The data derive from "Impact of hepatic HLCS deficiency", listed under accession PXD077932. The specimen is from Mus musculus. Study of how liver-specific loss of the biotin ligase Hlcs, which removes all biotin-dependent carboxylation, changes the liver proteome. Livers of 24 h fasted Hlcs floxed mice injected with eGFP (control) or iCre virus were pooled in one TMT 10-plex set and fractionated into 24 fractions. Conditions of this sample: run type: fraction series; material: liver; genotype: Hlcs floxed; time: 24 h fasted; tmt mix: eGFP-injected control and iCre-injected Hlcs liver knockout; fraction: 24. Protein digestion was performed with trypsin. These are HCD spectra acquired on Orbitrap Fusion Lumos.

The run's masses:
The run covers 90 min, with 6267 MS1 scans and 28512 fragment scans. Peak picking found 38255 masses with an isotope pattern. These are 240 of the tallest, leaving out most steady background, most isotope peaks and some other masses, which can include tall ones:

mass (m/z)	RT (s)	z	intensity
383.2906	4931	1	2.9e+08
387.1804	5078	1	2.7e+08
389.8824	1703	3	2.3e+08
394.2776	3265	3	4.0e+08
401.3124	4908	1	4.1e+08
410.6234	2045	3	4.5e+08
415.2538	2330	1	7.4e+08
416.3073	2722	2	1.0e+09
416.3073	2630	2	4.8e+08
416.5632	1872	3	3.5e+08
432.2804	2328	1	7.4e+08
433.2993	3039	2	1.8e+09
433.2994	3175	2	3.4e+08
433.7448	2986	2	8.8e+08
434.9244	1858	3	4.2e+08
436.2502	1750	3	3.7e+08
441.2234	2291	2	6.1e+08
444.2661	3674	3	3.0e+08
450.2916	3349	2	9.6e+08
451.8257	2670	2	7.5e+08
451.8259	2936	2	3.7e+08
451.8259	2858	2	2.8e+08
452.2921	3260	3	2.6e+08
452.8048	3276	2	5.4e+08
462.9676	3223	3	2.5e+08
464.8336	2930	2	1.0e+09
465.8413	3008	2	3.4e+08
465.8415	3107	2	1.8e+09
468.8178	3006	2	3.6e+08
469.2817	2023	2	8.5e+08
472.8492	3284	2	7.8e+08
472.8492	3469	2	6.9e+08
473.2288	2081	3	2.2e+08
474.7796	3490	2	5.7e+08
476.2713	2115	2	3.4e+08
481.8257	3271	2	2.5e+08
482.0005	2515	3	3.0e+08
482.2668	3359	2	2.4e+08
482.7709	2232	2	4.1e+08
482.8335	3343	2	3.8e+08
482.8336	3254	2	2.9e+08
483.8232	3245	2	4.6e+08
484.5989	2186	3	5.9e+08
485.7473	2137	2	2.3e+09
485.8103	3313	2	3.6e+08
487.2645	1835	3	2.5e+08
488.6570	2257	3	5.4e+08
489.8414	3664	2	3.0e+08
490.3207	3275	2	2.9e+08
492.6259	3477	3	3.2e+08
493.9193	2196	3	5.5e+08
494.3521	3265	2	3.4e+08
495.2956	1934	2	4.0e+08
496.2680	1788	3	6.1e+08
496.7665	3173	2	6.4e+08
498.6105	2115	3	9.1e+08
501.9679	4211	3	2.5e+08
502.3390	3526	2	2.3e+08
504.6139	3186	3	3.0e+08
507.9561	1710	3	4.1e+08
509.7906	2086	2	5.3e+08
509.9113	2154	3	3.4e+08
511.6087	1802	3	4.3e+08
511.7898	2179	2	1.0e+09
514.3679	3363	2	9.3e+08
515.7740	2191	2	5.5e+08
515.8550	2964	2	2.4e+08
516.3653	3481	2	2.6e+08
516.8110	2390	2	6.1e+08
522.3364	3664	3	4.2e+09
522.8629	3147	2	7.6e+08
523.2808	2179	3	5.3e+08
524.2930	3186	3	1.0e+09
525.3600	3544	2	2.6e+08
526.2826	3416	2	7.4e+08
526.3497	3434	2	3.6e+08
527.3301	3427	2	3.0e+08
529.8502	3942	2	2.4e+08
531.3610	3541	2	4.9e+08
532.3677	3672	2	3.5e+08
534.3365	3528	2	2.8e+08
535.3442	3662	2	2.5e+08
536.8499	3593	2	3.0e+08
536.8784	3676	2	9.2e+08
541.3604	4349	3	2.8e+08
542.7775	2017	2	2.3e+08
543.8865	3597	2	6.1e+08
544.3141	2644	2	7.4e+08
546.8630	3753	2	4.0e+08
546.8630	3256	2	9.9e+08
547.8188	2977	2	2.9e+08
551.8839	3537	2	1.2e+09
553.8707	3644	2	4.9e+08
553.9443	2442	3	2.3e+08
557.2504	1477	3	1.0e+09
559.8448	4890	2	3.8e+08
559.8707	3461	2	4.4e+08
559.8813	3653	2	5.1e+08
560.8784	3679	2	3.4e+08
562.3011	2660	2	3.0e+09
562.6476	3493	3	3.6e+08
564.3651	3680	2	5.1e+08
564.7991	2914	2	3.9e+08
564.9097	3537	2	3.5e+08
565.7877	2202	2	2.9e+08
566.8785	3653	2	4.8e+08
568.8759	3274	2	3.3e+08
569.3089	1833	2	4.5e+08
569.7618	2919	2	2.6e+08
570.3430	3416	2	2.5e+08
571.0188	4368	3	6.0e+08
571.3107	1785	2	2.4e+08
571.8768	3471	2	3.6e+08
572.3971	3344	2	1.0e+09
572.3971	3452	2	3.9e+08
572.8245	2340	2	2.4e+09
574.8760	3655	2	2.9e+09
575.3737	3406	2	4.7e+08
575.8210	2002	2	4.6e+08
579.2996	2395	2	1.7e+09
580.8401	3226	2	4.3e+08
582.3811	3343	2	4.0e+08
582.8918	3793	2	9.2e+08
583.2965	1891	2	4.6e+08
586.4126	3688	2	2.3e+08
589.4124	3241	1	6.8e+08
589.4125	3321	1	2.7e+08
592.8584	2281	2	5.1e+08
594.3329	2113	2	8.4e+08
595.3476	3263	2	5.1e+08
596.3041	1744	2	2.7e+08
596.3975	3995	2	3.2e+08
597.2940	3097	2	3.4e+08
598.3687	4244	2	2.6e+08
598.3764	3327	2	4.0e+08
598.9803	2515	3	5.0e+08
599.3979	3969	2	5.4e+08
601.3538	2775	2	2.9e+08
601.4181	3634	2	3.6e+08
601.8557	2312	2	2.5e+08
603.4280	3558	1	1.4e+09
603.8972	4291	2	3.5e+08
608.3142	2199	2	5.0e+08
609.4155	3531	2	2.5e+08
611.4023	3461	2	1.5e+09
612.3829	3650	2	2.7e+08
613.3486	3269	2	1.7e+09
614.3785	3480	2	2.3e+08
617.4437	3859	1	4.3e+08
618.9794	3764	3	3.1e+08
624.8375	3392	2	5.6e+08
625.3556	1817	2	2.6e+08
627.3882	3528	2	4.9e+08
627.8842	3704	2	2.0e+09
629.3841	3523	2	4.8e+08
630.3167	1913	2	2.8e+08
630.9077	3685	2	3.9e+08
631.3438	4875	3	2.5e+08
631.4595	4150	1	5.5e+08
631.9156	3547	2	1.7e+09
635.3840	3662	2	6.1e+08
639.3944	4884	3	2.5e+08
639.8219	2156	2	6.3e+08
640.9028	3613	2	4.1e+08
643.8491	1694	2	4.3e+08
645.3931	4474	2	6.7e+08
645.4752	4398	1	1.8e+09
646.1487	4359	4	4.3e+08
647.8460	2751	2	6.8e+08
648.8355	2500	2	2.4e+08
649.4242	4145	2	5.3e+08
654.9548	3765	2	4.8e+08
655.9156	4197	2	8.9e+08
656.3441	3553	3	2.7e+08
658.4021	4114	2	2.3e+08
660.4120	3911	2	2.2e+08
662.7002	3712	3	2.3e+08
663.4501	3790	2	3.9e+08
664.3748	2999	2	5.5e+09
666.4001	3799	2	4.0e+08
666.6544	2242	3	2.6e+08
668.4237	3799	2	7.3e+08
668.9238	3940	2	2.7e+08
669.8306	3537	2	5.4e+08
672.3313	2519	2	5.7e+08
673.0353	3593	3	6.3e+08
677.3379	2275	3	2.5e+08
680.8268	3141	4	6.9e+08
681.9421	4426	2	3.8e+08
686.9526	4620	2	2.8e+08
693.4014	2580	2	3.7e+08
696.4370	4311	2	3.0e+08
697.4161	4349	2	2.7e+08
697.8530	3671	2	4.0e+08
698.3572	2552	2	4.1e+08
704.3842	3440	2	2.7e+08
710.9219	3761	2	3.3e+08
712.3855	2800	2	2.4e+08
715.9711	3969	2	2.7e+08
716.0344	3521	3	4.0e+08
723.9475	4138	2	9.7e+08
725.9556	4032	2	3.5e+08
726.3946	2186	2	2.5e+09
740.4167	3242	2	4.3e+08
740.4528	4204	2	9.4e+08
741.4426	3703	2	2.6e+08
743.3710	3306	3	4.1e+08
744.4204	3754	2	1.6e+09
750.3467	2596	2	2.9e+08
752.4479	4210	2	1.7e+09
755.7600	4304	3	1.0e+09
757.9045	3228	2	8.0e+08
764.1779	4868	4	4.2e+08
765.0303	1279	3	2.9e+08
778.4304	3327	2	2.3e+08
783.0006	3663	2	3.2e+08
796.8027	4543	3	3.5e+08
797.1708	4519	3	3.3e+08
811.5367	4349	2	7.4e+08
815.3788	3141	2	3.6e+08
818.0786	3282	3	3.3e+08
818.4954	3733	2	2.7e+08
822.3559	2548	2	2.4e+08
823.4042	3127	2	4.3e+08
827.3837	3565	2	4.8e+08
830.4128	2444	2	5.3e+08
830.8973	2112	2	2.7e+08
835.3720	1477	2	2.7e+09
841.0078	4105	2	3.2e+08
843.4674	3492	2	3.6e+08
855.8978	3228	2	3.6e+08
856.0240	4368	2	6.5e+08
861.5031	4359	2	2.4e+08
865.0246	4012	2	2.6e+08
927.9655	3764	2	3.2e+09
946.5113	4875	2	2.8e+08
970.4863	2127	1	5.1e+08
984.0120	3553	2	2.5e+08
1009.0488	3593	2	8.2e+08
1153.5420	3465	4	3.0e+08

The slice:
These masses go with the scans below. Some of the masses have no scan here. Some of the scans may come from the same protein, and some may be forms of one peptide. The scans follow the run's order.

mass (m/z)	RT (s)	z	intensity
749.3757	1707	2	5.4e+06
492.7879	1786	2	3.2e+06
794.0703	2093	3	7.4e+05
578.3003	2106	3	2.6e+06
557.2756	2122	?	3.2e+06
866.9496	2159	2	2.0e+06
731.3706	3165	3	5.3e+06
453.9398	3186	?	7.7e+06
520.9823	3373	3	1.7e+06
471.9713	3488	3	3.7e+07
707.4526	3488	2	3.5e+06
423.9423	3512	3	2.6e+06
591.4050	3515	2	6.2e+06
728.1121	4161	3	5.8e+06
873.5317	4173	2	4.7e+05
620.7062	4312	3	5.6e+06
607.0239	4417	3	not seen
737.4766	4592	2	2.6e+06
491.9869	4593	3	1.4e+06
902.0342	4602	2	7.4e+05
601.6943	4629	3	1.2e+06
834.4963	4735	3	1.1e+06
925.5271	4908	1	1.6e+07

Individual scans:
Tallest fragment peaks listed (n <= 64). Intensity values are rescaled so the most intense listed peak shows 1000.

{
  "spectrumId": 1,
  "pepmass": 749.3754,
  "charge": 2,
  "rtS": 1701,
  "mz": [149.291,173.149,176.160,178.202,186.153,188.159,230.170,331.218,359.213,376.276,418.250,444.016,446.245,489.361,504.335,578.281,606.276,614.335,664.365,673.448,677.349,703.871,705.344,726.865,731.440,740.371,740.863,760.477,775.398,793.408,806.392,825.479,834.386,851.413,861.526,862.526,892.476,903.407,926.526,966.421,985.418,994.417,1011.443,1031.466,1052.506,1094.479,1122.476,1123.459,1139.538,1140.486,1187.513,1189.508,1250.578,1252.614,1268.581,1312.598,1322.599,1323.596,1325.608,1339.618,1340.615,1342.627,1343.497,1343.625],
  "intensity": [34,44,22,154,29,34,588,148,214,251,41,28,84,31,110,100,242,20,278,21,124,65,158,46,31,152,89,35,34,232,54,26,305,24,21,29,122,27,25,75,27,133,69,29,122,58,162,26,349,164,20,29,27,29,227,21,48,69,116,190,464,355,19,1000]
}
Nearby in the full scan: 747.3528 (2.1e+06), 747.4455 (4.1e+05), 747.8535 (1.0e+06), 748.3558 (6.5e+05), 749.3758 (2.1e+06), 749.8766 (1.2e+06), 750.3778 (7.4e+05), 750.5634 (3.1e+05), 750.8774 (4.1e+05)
Fragment ions: 230.170 -> cleaved tag, 331.218 -> a1, 359.213 -> b1, 376.276 -> y1, 418.250 -> a2, 446.245 -> b2, 504.335 -> y2, 578.281 -> a3, 606.276 -> b3, 664.365 -> y3, 677.349 -> a4, 705.344 -> b4, 740.371 -> precursor-H2O++, 740.863 -> precursor-NH3++, 775.398 -> y4-H2O, 793.408 -> y4, 806.392 -> a5, 834.386 -> b5, 892.476 -> y5, 966.421 -> a6, 994.417 -> b6, 1052.506 -> y6, 1094.479 -> a7, 1122.476 -> b7, 1139.538 -> y7
Assignment: (tmt)-ESC(cam)VEC(cam)QK(tmt)
Conf.: secure, 99%

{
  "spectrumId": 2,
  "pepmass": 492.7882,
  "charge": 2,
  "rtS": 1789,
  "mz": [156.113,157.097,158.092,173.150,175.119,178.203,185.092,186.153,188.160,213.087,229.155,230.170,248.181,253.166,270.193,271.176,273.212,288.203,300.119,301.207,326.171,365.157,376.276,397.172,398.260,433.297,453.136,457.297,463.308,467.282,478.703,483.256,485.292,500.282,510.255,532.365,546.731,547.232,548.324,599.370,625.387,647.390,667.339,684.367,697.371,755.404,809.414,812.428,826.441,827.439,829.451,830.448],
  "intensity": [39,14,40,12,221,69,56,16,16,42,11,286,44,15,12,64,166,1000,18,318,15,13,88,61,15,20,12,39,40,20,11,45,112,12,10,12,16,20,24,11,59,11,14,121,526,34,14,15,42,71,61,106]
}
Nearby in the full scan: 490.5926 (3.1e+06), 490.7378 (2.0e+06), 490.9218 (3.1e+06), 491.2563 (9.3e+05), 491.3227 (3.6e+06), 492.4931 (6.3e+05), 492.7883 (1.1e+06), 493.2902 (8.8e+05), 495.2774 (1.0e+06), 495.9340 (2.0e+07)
Fragment ions: 157.097 -> internal PS-CO, 158.092 -> y1-NH3, 175.119 -> y1, 185.092 -> internal PS, 213.087 -> internal PD, 230.170 -> cleaved tag, 270.193 -> y2-H2O, 271.176 -> y2-NH3, 273.212 -> a1, 288.203 -> y2, 300.119 -> internal SPD, 301.207 -> b1, 326.171 -> internal PDI, 397.172 -> internal PSPD, 398.260 -> b2, 457.297 -> a3, 467.282 -> b3-H2O, 483.256 -> y4-NH3, 485.292 -> b3, 500.282 -> y4, 510.255 -> internal PSPDI, 667.339 -> y6-NH3, 684.367 -> y6, 697.371 -> b5
Assignment: (tmt)-APSPDIR
Conf.: secure, 98%

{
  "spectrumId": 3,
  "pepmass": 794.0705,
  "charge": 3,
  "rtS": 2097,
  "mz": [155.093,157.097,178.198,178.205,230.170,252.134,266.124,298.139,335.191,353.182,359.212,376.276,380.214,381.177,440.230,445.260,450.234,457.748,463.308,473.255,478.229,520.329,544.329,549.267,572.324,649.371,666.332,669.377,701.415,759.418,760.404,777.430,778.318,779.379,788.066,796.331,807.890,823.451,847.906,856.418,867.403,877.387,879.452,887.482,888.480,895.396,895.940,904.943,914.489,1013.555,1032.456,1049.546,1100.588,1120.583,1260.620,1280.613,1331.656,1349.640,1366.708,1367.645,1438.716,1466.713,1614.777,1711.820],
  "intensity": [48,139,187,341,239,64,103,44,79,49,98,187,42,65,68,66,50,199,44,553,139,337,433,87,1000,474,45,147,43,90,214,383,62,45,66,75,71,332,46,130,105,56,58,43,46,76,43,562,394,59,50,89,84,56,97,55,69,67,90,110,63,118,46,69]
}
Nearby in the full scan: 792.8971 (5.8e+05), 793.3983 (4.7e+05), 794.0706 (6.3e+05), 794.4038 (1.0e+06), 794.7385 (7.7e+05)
Fragment ions: 230.170 -> cleaved tag, 252.134 -> internal PPG, 266.124 -> internal HQ, 298.139 -> internal PEA, 359.212 -> b1, 376.276 -> y1, 380.214 -> y5-H2O++, 381.177 -> internal PGPE, 445.260 -> a2, 457.748 -> y6++, 463.308 -> y2, 473.255 -> b2, 478.229 -> internal PPGPE, 520.329 -> y3, 544.329 -> a3, 549.267 -> internal PPGPEA, 572.324 -> b3, 649.371 -> y4, 666.332 -> y10++, 669.377 -> b4, 759.418 -> y5-H2O, 760.404 -> y5-NH3, 777.430 -> y5, 779.379 -> y12++, 788.066 -> precursor-H2O+++, 807.890 -> y13++, 823.451 -> b6, 847.906 -> y14-NH3++, 856.418 -> y14++, 895.940 -> y15-H2O++, 904.943 -> y15++, 914.489 -> y6, 1013.555 -> y7, 1049.546 -> b8, 1100.588 -> y8, 1120.583 -> b9, 1260.620 -> y9, 1280.613 -> b10, 1331.656 -> y10, 1349.640 -> b11-H2O, 1367.645 -> b11, 1438.716 -> a12, 1466.713 -> b12, 1614.777 -> y13, 1711.820 -> y14
Assignment: (tmt)-ENVPPGPEAC(cam)SVHQEGSK(tmt)
Conf.: secure, 99%

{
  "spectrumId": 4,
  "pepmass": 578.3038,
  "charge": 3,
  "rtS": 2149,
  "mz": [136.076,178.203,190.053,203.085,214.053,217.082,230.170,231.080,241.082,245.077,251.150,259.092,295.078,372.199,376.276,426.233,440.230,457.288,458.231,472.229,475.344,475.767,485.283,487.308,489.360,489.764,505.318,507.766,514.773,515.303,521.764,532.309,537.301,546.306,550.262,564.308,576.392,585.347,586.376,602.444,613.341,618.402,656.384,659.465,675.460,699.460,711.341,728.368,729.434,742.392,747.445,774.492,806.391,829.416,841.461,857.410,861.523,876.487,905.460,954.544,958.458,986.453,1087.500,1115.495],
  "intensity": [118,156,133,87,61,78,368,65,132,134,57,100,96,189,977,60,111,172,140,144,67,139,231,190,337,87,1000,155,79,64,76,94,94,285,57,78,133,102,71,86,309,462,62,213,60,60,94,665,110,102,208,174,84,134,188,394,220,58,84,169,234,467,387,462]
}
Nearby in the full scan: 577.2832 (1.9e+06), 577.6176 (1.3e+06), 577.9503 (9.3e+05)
Fragment ions: 217.082 -> internal DE-CO, 230.170 -> cleaved tag, 241.082 -> internal EE-H2O, 245.077 -> internal DE, 259.092 -> internal EE, 372.199 -> b3, 376.276 -> y1, 457.288 -> a4, 485.283 -> b4, 487.308 -> y2-H2O, 505.318 -> y2, 585.347 -> a5, 613.341 -> b5, 618.402 -> y3, 711.341 -> b6-NH3, 728.368 -> b6, 729.434 -> y4-H2O, 747.445 -> y4, 829.416 -> a7, 857.410 -> b7, 876.487 -> y5, 958.458 -> a8, 986.453 -> b8, 1087.500 -> a9, 1115.495 -> b9
Assignment: RSQLQDEEELEK(tmt)
Conf.: secure, 99%

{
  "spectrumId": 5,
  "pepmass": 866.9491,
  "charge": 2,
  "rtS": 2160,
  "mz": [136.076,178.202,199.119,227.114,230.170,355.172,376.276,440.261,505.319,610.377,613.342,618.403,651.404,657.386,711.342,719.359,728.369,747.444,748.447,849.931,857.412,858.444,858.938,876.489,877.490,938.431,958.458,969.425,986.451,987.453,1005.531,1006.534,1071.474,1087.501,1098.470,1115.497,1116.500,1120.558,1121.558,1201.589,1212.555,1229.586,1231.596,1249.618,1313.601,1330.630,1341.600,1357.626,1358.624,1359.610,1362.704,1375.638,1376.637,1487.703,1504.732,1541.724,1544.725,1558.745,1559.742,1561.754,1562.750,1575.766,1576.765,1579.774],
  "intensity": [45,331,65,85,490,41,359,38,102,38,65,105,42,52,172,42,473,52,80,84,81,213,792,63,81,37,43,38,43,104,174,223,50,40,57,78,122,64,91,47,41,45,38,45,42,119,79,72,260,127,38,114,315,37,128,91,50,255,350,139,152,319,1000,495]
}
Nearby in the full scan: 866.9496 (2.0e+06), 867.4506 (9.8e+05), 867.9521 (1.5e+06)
Same neutral mass as scan 4, in a different charge state and at about the same time. Shared peaks include scan 4's b7, b8, b9, y1, y2, y3, y4 and y5.
Fragment ions: 227.114 -> b2-NH3, 230.170 -> cleaved tag, 355.172 -> b3-NH3, 376.276 -> y1, 505.319 -> y2, 613.342 -> b5, 618.403 -> y3, 711.342 -> b6-NH3, 728.369 -> b6, 747.444 -> y4, 857.412 -> b7, 858.444 -> precursor-NH3++, 876.489 -> y5, 958.458 -> a8, 969.425 -> b8-NH3, 986.451 -> b8, 1005.531 -> y6, 1087.501 -> a9, 1098.470 -> b9-NH3, 1115.497 -> b9, 1120.558 -> y7, 1231.596 -> y8-NH3, 1357.626 -> b11
Assignment: RSQLQDEEELEK(tmt)
Conf.: secure, 99%

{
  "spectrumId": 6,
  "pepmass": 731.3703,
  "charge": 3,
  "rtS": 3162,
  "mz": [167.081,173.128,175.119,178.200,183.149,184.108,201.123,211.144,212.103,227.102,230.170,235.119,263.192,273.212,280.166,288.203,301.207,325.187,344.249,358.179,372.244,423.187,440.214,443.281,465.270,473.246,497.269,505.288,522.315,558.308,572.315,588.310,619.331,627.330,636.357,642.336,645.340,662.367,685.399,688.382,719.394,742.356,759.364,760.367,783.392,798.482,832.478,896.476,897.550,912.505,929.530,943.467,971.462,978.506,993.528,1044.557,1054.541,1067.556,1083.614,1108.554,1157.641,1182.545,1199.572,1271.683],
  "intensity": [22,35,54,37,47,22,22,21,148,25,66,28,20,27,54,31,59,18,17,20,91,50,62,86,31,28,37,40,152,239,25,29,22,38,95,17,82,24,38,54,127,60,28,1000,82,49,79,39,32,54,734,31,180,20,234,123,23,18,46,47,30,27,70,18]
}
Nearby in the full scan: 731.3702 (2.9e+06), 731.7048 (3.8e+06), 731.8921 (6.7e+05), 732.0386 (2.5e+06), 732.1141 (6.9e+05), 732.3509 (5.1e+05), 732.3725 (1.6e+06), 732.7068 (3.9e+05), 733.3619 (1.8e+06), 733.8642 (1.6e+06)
Fragment ions: 175.119 -> y1, 183.149 -> internal PL-CO, 184.108 -> internal PN-CO, 211.144 -> internal PL, 212.103 -> internal PN, 230.170 -> cleaved tag, 235.119 -> internal PH, 273.212 -> a1, 288.203 -> y2, 301.207 -> b1, 325.187 -> internal PNL, 344.249 -> a2, 358.179 -> internal PLM(ox), 372.244 -> b2, 440.214 -> internal DPNL, 443.281 -> b3, 465.270 -> y8-CH4SO++, 497.269 -> y8++, 505.288 -> y4-NH3, 522.315 -> y4, 558.308 -> b4, 619.331 -> y5-NH3, 627.330 -> b5-H2O, 636.357 -> y5, 645.340 -> b5, 719.394 -> y6-CH4SO, 742.356 -> b6-H2O, 760.367 -> b6, 783.392 -> y6, 832.478 -> y7-CH4SO, 896.476 -> y7, 929.530 -> y8-CH4SO, 943.467 -> a8, 971.462 -> b8, 993.528 -> y8, 1044.557 -> y9-CH4SO, 1108.554 -> y9, 1157.641 -> y10-CH4SO, 1182.545 -> b10-NH3, 1199.572 -> b10, 1271.683 -> y11-CH4SO
Assignment: (tmt)-AAADSDPNLDPLM(ox)NPHIR
Conf.: secure, 99%

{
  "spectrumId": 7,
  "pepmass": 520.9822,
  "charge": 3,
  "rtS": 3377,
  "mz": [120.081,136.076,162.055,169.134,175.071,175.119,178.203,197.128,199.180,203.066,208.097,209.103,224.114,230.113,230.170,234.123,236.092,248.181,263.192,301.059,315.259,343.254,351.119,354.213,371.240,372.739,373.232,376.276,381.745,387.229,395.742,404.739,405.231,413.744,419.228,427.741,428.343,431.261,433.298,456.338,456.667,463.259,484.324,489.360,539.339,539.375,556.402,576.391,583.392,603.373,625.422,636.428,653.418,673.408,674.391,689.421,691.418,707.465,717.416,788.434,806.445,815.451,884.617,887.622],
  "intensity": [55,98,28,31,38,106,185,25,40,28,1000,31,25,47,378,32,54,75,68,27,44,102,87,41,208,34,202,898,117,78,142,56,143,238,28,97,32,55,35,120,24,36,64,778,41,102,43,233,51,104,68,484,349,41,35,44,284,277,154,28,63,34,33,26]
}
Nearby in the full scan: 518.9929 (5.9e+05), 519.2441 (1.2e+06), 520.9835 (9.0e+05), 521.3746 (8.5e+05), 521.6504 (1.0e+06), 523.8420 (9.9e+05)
Fragment ions: 120.081 -> immonium F, 230.170 -> cleaved tag, 315.259 -> a1, 343.254 -> b1, 376.276 -> y1, 419.228 -> b5-NH3++, 427.741 -> b5++, 428.343 -> a2, 456.338 -> b2, 463.259 -> b6++, 489.360 -> y2, 539.375 -> b3-CH4SO, 603.373 -> b3, 636.428 -> y3, 653.418 -> b4-CH4SO, 689.421 -> a4, 707.465 -> y4, 717.416 -> b4
Assignment: (tmt)-LLM(ox)NHAFIK(tmt)
Conf.: secure, 99%

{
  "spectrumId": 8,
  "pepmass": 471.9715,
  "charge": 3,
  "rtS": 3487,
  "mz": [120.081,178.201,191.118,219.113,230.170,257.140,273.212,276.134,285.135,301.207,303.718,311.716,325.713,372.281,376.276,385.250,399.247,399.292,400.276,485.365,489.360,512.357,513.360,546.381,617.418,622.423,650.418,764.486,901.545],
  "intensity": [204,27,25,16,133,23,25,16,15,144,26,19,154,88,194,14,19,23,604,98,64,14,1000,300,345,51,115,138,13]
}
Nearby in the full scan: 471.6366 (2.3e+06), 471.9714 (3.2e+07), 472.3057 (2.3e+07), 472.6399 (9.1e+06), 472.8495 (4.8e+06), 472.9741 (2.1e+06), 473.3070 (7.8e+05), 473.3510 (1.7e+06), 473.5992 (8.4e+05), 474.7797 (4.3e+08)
Fragment ions: 120.081 -> immonium F, 191.118 -> internal FA-CO, 219.113 -> internal FA, 230.170 -> cleaved tag, 257.140 -> internal HF-CO, 273.212 -> a1, 276.134 -> internal FAG, 285.135 -> internal HF, 301.207 -> b1, 325.713 -> b4++, 372.281 -> a2, 376.276 -> y1, 399.247 -> b5++, 400.276 -> b2, 485.365 -> a3, 489.360 -> y2, 513.360 -> b3, 546.381 -> y3, 617.418 -> y4, 622.423 -> a4, 650.418 -> b4, 764.486 -> y5, 901.545 -> y6
Assignment: (tmt)-AVIHFAGLK(tmt)
Conf.: secure, 99%

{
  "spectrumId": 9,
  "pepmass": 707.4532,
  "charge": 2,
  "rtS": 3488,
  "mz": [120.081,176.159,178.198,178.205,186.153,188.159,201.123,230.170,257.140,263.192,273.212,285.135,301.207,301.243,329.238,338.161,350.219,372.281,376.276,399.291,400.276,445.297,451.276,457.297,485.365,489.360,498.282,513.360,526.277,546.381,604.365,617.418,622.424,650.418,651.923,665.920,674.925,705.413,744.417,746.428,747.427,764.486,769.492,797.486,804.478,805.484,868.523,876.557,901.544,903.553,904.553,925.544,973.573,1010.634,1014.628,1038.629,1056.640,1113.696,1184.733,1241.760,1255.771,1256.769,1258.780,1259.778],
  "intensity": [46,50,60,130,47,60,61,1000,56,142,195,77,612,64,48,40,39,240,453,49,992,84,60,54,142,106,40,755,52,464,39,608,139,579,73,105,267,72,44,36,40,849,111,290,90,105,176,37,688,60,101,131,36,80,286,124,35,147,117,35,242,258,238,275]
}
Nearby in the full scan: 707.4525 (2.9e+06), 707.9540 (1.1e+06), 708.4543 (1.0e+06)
Same neutral mass as scan 8, at another charge and at about the same time. Shared peaks include that scan's b3, b4, y1, y2, y3, y4, y5 and y6.
Fragment ions: 120.081 -> immonium F, 230.170 -> cleaved tag, 257.140 -> internal HF-CO, 273.212 -> a1, 285.135 -> internal HF, 301.207 -> b1, 350.219 -> internal VIH, 372.281 -> a2, 376.276 -> y1, 400.276 -> b2, 451.276 -> y6++, 485.365 -> a3, 489.360 -> y2, 513.360 -> b3, 546.381 -> y3, 617.418 -> y4, 622.424 -> a4, 650.418 -> b4, 764.486 -> y5, 769.492 -> a5, 797.486 -> b5, 868.523 -> b6, 901.544 -> y6, 925.544 -> b7, 1010.634 -> a8, 1014.628 -> y7, 1038.629 -> b8, 1113.696 -> y8
Assignment: (tmt)-AVIHFAGLK(tmt)
Conf.: secure, 99%

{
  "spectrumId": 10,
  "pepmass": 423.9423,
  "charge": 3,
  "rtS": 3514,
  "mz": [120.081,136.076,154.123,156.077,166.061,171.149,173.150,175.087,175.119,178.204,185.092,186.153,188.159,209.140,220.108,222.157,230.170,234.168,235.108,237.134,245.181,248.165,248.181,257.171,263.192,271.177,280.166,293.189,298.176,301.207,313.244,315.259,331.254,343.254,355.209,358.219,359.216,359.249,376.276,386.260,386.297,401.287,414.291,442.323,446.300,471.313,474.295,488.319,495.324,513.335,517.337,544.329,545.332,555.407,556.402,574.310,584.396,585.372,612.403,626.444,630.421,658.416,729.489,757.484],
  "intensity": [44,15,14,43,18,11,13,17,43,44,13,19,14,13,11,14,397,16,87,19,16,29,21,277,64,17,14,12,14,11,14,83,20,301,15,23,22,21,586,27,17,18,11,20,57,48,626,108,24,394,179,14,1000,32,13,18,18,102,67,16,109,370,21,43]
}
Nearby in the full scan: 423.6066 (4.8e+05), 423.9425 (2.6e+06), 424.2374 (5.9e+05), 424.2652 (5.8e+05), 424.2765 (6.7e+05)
Fragment ions: 209.140 -> internal VH-CO, 230.170 -> cleaved tag, 237.134 -> internal VH, 257.171 -> y2++, 315.259 -> a1, 343.254 -> b1, 359.249 -> y1-NH3, 376.276 -> y1, 446.300 -> a2, 474.295 -> b2, 495.324 -> y2-H2O, 513.335 -> y2, 517.337 -> a3, 545.332 -> b3, 612.403 -> y3, 630.421 -> a4, 658.416 -> b4, 729.489 -> a5, 757.484 -> b5
Assignment: (tmt)-LMALVHK(tmt)
Conf.: secure, 99%

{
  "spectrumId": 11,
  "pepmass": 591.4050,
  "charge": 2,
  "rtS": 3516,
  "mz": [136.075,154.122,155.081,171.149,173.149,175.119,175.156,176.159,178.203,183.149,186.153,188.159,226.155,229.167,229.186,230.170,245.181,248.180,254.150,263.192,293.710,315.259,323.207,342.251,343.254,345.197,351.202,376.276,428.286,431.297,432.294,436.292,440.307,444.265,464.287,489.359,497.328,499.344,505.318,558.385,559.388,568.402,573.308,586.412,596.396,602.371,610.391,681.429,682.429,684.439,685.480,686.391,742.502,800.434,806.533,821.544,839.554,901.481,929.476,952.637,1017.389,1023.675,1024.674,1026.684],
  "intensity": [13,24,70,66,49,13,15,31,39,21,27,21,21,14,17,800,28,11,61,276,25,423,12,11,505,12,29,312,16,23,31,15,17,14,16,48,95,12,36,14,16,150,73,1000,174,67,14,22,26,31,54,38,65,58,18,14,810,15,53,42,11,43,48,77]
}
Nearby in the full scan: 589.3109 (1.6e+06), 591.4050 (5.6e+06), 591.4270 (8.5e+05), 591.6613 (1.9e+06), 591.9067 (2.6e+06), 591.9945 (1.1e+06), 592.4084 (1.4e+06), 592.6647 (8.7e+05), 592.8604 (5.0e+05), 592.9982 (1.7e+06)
Fragment ions: 155.081 -> internal PG, 230.170 -> cleaved tag, 254.150 -> internal PGV, 315.259 -> a1, 343.254 -> b1, 351.202 -> internal PGVP, 376.276 -> y1, 440.307 -> b2, 464.287 -> internal PGVPI, 489.359 -> y2, 497.328 -> b3, 568.402 -> y3-H2O, 586.412 -> y3, 596.396 -> b4, 685.480 -> y4, 742.502 -> y5, 806.533 -> b6, 839.554 -> y6
Assignment: (tmt)-LPGVPIK(tmt)
Conf.: secure, 99%

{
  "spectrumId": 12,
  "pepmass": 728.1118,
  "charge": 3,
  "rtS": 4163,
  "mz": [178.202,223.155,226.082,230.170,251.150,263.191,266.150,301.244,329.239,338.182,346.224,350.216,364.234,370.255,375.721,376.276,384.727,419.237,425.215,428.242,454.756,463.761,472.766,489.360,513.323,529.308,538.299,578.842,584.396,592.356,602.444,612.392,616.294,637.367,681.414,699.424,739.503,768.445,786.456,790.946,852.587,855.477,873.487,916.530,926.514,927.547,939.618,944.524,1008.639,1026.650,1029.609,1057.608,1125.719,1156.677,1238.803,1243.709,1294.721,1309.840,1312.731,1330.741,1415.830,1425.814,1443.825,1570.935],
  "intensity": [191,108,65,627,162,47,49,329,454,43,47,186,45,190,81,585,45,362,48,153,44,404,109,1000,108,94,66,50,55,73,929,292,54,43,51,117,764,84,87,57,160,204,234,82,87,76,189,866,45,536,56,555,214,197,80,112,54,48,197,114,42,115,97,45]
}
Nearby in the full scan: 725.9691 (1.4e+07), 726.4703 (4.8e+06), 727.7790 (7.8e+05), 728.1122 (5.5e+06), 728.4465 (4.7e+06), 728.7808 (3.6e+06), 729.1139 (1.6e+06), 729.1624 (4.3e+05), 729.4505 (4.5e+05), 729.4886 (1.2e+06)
Fragment ions: 223.155 -> internal LH-CO, 230.170 -> cleaved tag, 251.150 -> internal LH, 301.244 -> a1, 329.239 -> b1, 338.182 -> internal SLH, 364.234 -> internal LHL, 370.255 -> y4++, 376.276 -> y1, 425.215 -> internal SSLH, 489.360 -> y2, 513.323 -> b3, 584.396 -> a4, 602.444 -> y3, 612.392 -> b4, 681.414 -> b5-H2O, 699.424 -> b5, 739.503 -> y4, 768.445 -> b6-H2O, 786.456 -> b6, 790.946 -> b14++, 852.587 -> y5, 855.477 -> b7-H2O, 873.487 -> b7, 916.530 -> a8, 926.514 -> b8-H2O, 927.547 -> y16++, 939.618 -> y6, 944.524 -> b8, 1008.639 -> y7-H2O, 1026.650 -> y7, 1029.609 -> a9, 1057.608 -> b9, 1125.719 -> y8, 1156.677 -> b10, 1238.803 -> y9, 1243.709 -> b11, 1309.840 -> y10, 1312.731 -> b12-H2O, 1330.741 -> b12, 1415.830 -> a13, 1425.814 -> b13-H2O, 1443.825 -> b13, 1570.935 -> y13
Assignment: (tmt)-VPSVSSSALVSSLHLLK(tmt)
Conf.: secure, 99%

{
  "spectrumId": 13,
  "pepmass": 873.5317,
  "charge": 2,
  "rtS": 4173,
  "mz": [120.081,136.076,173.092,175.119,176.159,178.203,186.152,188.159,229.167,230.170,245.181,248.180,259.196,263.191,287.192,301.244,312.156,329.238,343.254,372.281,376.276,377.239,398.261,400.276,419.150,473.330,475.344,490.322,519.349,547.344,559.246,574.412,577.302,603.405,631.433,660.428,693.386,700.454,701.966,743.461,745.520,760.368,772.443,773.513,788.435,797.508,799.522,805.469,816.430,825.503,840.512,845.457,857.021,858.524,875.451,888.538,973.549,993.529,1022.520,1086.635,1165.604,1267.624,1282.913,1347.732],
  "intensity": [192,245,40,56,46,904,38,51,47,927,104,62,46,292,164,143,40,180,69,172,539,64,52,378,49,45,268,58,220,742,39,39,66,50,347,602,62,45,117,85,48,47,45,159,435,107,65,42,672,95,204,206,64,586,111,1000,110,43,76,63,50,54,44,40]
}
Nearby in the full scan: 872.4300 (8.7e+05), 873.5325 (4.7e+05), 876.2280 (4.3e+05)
Fragment ions: 120.081 -> immonium F, 230.170 -> cleaved tag, 259.196 -> a1, 287.192 -> b1, 372.281 -> a2, 376.276 -> y1, 400.276 -> b2, 475.344 -> y2, 519.349 -> a3, 547.344 -> b3, 574.412 -> y3, 631.433 -> y4, 660.428 -> b4, 745.520 -> a5, 773.513 -> b5, 858.524 -> y6, 888.538 -> b6, 973.549 -> y7, 1086.635 -> y8
Assignment: (tmt)-GLFIIDP(ox)NGVVK(tmt)
Conf.: favoured, 70%

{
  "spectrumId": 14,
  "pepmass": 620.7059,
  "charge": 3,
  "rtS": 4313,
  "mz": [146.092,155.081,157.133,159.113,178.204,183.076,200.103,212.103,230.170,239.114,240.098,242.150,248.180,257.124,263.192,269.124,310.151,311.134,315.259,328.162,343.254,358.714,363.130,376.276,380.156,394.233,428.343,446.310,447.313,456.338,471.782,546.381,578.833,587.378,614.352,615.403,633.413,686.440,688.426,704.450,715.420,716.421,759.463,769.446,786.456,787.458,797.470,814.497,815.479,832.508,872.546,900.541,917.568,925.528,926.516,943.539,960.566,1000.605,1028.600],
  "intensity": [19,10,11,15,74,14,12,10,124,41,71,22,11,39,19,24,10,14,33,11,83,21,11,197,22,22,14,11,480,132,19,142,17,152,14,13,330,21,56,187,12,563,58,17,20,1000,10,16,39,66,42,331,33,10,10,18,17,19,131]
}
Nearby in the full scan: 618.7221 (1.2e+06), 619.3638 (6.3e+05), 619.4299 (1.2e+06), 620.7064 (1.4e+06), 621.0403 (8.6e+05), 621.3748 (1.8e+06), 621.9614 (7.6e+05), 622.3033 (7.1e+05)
Fragment ions: 200.103 -> internal QA, 230.170 -> cleaved tag, 242.150 -> internal IQ, 257.124 -> internal QQ, 315.259 -> a1, 328.162 -> internal QQA, 343.254 -> b1, 376.276 -> y1, 428.343 -> a2, 447.313 -> y2, 456.338 -> b2, 471.782 -> y7-H2O++, 546.381 -> y3, 587.378 -> b3, 615.403 -> y4-H2O, 633.413 -> y4, 686.440 -> y5-H2O, 688.426 -> a4, 704.450 -> y5, 716.421 -> b4, 759.463 -> a5, 769.446 -> b5-H2O, 787.458 -> b5, 814.497 -> y6-H2O, 815.479 -> y6-NH3, 832.508 -> y6, 872.546 -> a6, 900.541 -> b6, 943.539 -> y7-NH3, 960.566 -> y7, 1000.605 -> a7, 1028.600 -> b7
Assignment: (tmt)-IIMEAIQQASVAK(tmt)
Conf.: secure, 99%

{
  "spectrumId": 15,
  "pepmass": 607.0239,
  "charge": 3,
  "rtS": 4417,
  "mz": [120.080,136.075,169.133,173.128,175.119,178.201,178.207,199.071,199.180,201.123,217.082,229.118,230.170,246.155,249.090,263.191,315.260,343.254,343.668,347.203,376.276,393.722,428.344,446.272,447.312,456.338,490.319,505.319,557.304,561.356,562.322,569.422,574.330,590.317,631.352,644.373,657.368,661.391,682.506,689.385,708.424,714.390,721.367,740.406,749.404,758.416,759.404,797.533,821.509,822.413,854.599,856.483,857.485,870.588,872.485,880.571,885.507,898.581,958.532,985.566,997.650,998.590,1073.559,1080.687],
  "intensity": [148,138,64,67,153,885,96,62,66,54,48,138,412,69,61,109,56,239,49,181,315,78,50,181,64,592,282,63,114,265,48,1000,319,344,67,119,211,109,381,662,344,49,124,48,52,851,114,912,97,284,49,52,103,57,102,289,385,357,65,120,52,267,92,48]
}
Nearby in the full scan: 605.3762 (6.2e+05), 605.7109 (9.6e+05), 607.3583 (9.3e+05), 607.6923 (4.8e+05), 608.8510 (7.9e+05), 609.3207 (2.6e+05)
Fragment ions: 173.128 -> internal TV-CO, 175.119 -> y1, 199.071 -> internal DT-H2O, 201.123 -> internal TV, 217.082 -> internal DT, 229.118 -> internal LD, 230.170 -> cleaved tag, 246.155 -> y2, 249.090 -> internal TM(ox), 315.260 -> a1, 343.254 -> b1, 347.203 -> y3, 428.344 -> a2, 446.272 -> y4, 456.338 -> b2, 557.304 -> y5-NH3, 569.422 -> b3, 574.330 -> y5, 657.368 -> y6-CH4SO, 682.506 -> b4, 721.367 -> y6, 758.416 -> y7-CH4SO, 797.533 -> b5, 822.413 -> y7, 857.485 -> y8-CH4SO, 870.588 -> a6, 880.571 -> b6-H2O, 898.581 -> b6, 958.532 -> y9-CH4SO, 997.650 -> b7, 1073.559 -> y10-CH4SO, 1080.687 -> b8-H2O
Assignment: (tmt)-LLLLDTVTM(ox)QVTAR
Conf.: secure, 99%
Likely interfering peptide: (tmt)-LSC(cam)VPVLIFANK(tmt) (3+), giving 376.276 -> y1, 490.319 -> y2, 561.356 -> y3, 590.317 -> b3, 689.385 -> b4, 708.424 -> y4, 821.509 -> y5, 885.507 -> b6, 998.590 -> b7

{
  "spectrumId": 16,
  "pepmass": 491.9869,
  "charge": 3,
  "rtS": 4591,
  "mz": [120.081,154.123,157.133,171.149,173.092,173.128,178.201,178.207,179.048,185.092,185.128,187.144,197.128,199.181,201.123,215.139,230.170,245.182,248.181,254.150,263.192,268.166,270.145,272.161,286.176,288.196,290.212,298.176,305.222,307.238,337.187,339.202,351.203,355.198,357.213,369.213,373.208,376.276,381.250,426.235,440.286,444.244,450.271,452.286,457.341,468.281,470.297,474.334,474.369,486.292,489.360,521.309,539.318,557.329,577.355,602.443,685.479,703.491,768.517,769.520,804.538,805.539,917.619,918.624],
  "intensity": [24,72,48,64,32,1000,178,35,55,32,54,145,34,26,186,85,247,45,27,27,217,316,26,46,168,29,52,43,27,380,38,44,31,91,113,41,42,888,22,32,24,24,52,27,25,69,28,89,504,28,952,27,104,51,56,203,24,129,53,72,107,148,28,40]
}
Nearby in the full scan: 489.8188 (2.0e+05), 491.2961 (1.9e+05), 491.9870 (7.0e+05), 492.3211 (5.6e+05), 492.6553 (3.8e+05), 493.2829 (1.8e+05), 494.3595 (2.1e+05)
Fragment ions: 157.133 -> internal IA-CO, 173.092 -> internal AT, 173.128 -> a2, 185.128 -> internal IA, 187.144 -> internal TL-CO, 197.128 -> internal TL-H2O, 201.123 -> b2, 215.139 -> internal TL, 230.170 -> cleaved tag, 245.182 -> y2++, 254.150 -> b3-H2O, 268.166 -> internal IAT-H2O, 272.161 -> b3, 286.176 -> internal IAT, 355.198 -> b4-H2O, 357.213 -> internal ATLA, 373.208 -> b4, 376.276 -> y1, 468.281 -> b5-H2O, 486.292 -> b5, 489.360 -> y2, 539.318 -> b6-H2O, 557.329 -> b6, 602.443 -> y3, 685.479 -> y4-H2O, 703.491 -> y4, 804.538 -> y5, 917.619 -> y6
Assignment: SIATLAITTLLK(tmt)
Conf.: secure, 99%

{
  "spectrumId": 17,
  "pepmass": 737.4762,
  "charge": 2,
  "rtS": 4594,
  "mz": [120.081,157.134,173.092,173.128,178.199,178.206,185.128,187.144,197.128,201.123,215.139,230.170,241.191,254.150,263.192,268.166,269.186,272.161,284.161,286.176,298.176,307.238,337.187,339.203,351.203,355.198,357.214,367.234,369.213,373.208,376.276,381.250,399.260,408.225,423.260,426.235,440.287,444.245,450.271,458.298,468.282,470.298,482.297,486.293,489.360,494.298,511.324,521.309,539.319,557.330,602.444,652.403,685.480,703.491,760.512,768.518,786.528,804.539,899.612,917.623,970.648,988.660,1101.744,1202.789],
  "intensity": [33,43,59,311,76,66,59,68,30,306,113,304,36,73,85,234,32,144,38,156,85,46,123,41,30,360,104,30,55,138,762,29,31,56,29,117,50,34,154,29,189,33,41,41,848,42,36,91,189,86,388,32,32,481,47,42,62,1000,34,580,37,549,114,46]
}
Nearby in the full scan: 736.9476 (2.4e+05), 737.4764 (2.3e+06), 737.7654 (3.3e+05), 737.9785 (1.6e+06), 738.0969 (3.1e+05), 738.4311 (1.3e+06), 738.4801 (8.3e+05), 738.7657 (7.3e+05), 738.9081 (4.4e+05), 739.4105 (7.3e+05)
Same neutral mass as scan 16, at another charge and at about the same time. Shared peaks include scan 16's b5, b6, y1, y2, y3, y4, y5 and y6.
Fragment ions: 157.134 -> internal IA-CO, 173.092 -> internal AT, 173.128 -> a2, 185.128 -> internal IA, 187.144 -> internal TL-CO, 197.128 -> internal TL-H2O, 201.123 -> b2, 215.139 -> internal TL, 230.170 -> cleaved tag, 254.150 -> b3-H2O, 268.166 -> internal IAT-H2O, 272.161 -> b3, 286.176 -> internal IAT, 355.198 -> b4-H2O, 357.214 -> internal ATLA, 373.208 -> b4, 376.276 -> y1, 399.260 -> internal IATL, 458.298 -> a5, 468.282 -> b5-H2O, 486.293 -> b5, 489.360 -> y2, 539.319 -> b6-H2O, 557.330 -> b6, 602.444 -> y3, 652.403 -> b7-H2O, 685.480 -> y4-H2O, 703.491 -> y4, 786.528 -> y5-H2O, 804.539 -> y5, 899.612 -> y6-H2O, 917.623 -> y6, 970.648 -> y7-H2O, 988.660 -> y7, 1101.744 -> y8, 1202.789 -> y9
Assignment: SIATLAITTLLK(tmt)
Conf.: secure, 99%

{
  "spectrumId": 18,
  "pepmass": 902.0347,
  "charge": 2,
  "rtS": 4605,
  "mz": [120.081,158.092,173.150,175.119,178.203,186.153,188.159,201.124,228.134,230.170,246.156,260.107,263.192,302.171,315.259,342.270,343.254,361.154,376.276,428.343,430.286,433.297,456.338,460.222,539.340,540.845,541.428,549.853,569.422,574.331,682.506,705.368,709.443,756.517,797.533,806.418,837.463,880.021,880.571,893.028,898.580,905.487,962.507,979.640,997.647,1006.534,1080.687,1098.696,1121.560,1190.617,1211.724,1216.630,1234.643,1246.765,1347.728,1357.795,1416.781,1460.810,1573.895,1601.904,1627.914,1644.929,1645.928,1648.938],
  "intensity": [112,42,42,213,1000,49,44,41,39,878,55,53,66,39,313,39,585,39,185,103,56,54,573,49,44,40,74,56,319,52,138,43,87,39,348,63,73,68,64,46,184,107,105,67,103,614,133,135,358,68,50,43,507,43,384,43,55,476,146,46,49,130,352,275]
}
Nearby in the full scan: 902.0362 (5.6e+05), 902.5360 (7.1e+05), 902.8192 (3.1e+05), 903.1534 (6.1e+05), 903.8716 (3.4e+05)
Relative to scan 15, the neutral mass is about 16.00 Da lighter. Recurring here: that scan's b3, b4, b5, b6, b7, y1, y2 and y5. Moved by the same mass: scan 15's y6 to 705.368, y7 to 806.418.
Fragment ions: 158.092 -> y1-NH3, 175.119 -> y1, 201.124 -> internal TV, 228.134 -> internal QV, 230.170 -> cleaved tag, 246.156 -> y2, 260.107 -> internal MQ, 302.171 -> internal TVT, 315.259 -> a1, 343.254 -> b1, 361.154 -> internal TMQ, 428.343 -> a2, 456.338 -> b2, 460.222 -> internal VTMQ, 541.428 -> a3, 569.422 -> b3, 574.331 -> y5, 682.506 -> b4, 705.368 -> y6, 797.533 -> b5, 806.418 -> y7, 880.571 -> b6-H2O, 893.028 -> precursor-H2O++, 898.580 -> b6, 905.487 -> y8, 979.640 -> b7-H2O, 997.647 -> b7, 1006.534 -> y9, 1080.687 -> b8-H2O, 1098.696 -> b8, 1121.560 -> y10, 1211.724 -> b9-H2O, 1216.630 -> y11-H2O, 1234.643 -> y11, 1347.728 -> y12, 1357.795 -> b10, 1460.810 -> y13
Assignment: (tmt)-LLLLDTVTMQVTAR
Conf.: secure, 99%

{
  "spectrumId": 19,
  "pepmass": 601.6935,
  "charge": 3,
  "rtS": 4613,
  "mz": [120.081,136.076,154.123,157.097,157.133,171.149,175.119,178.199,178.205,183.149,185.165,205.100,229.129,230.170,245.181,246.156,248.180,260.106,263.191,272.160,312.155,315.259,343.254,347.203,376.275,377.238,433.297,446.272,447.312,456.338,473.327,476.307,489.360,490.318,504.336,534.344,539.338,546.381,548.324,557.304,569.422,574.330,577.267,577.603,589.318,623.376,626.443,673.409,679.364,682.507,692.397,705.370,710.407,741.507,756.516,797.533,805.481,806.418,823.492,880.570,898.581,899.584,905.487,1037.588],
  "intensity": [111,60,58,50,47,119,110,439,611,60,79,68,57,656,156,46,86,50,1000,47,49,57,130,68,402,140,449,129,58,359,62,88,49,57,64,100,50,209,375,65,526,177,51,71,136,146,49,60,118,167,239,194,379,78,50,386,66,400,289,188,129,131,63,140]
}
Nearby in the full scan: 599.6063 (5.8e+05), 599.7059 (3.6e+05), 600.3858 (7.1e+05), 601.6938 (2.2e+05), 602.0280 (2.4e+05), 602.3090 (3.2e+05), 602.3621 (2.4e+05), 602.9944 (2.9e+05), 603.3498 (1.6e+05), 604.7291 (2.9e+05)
Same neutral mass as scan 18, in a different charge state and at about the same time. Shared peaks include that scan's b5, b6, y1, y2, y5, y6, y7 and y8.
Fragment ions: 175.119 -> y1, 229.129 -> y2-NH3, 230.170 -> cleaved tag, 246.156 -> y2, 272.160 -> internal VTA, 315.259 -> a1, 343.254 -> b1, 347.203 -> y3, 446.272 -> y4, 456.338 -> b2, 557.304 -> y5-NH3, 569.422 -> b3, 574.330 -> y5, 682.507 -> b4, 705.370 -> y6, 797.533 -> b5, 806.418 -> y7, 880.570 -> b6-H2O, 898.581 -> b6, 899.584 -> b6 iso1, 905.487 -> y8
Assignment: (tmt)-LLLLDTVTMQVTAR
Conf.: secure, 99%

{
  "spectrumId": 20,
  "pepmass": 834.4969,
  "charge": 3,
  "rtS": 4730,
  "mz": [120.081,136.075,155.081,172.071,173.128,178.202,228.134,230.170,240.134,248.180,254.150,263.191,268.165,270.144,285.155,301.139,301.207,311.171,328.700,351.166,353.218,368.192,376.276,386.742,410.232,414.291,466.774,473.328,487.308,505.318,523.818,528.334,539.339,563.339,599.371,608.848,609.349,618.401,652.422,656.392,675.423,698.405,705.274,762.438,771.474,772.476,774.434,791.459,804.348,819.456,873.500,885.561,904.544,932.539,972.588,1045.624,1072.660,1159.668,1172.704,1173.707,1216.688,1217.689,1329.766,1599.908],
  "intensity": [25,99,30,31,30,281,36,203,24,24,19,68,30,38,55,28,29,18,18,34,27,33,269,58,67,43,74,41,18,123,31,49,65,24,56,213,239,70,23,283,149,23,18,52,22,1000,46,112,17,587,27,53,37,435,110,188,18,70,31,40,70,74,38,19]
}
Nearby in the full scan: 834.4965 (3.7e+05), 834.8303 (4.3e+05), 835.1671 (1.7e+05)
Fragment ions: 136.075 -> immonium Y, 155.081 -> internal PG, 172.071 -> internal NG, 228.134 -> internal LN, 230.170 -> cleaved tag, 268.165 -> internal IPG, 285.155 -> internal LNG, 301.207 -> b1, 376.276 -> y1, 386.742 -> y5++, 414.291 -> b2, 487.308 -> y2-H2O, 505.318 -> y2, 528.334 -> b3, 599.371 -> b4, 618.401 -> y3, 656.392 -> b5, 675.423 -> y4, 772.476 -> y5, 791.459 -> a6, 819.456 -> b6, 885.561 -> y6, 904.544 -> a7, 932.539 -> b7, 972.588 -> y7, 1045.624 -> b8, 1159.668 -> b9, 1172.704 -> y9, 1173.707 -> y9 iso1, 1216.688 -> b10, 1217.689 -> b10 iso1, 1329.766 -> b11
Assignment: (tmt)-ALNAGYILNGLTVSIPGLEK(tmt)
Conf.: secure, 99%
Likely interfering peptide: (tmt)-VFSPNVVNLTLVDLPGMTK(tmt) (3+), giving 563.339 -> b3, 762.438 -> y5, 774.434 -> b5, 873.500 -> b6

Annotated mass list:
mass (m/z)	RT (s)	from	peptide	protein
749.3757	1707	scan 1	(tmt)-ESC(cam)VEC(cam)QK(tmt)	Lima1
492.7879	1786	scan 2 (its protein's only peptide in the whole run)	(tmt)-APSPDIR	Mylk (rests on one peptide)
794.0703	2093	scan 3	(tmt)-ENVPPGPEAC(cam)SVHQEGSK(tmt)	Lima1
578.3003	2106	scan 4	RSQLQDEEELEK(tmt)	Cyp4a12b
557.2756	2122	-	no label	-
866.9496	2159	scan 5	RSQLQDEEELEK(tmt)	Cyp4a12b
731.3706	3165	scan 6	(tmt)-AAADSDPNLDPLM(ox)NPHIR	Zfpl1
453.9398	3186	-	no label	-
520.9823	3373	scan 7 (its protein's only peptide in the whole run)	(tmt)-LLM(ox)NHAFIK(tmt)	Map2k2 (rests on one peptide)
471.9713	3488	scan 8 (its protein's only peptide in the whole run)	(tmt)-AVIHFAGLK(tmt)	Gale (rests on one peptide)
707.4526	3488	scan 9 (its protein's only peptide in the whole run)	(tmt)-AVIHFAGLK(tmt)	Gale (rests on one peptide)
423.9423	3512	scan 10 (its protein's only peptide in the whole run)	(tmt)-LMALVHK(tmt)	Xpnpep3 (rests on one peptide)
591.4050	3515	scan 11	(tmt)-LPGVPIK(tmt)	Pnpt1
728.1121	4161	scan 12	(tmt)-VPSVSSSALVSSLHLLK(tmt)	Copg1
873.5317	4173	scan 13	(tmt)-GLFIIDP(ox)NGVVK(tmt) (uncertain)	Prdx3, if the peptide is right
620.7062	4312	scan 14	(tmt)-IIMEAIQQASVAK(tmt)	Pnpt1
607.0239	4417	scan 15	(tmt)-LLLLDTVTM(ox)QVTAR	Copg1
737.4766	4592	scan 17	SIATLAITTLLK(tmt)	Copg1 (or a close relative)
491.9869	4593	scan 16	SIATLAITTLLK(tmt)	Copg1 (or a close relative)
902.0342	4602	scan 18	(tmt)-LLLLDTVTMQVTAR	Copg1
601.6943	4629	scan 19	(tmt)-LLLLDTVTMQVTAR	Copg1
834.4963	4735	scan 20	(tmt)-ALNAGYILNGLTVSIPGLEK(tmt)	Copg1
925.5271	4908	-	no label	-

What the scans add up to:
- Scans 1 and 3: 2 peptides of LIM domain and actin-binding protein 1 (Lima1, Q9ERG0). These scans cover residues 305-322 and 386-393 of its 753 residues.
- Scans 11 and 14: 2 peptides of Polyribonucleotide nucleotidyltransferase 1, mitochondrial (Pnpt1, Q8K1R3). These scans cover residues 563-582 of its 783 residues.
- Scans 12, 15, 16, 17, 18, 19 and 20: 4 peptides of Coatomer subunit gamma-1 (Copg1, Q9QZE5). These scans cover residues 152-168, 339-350, 541-560 and 846-859 of its 874 residues. 1 of the peptides could also come from a close relative.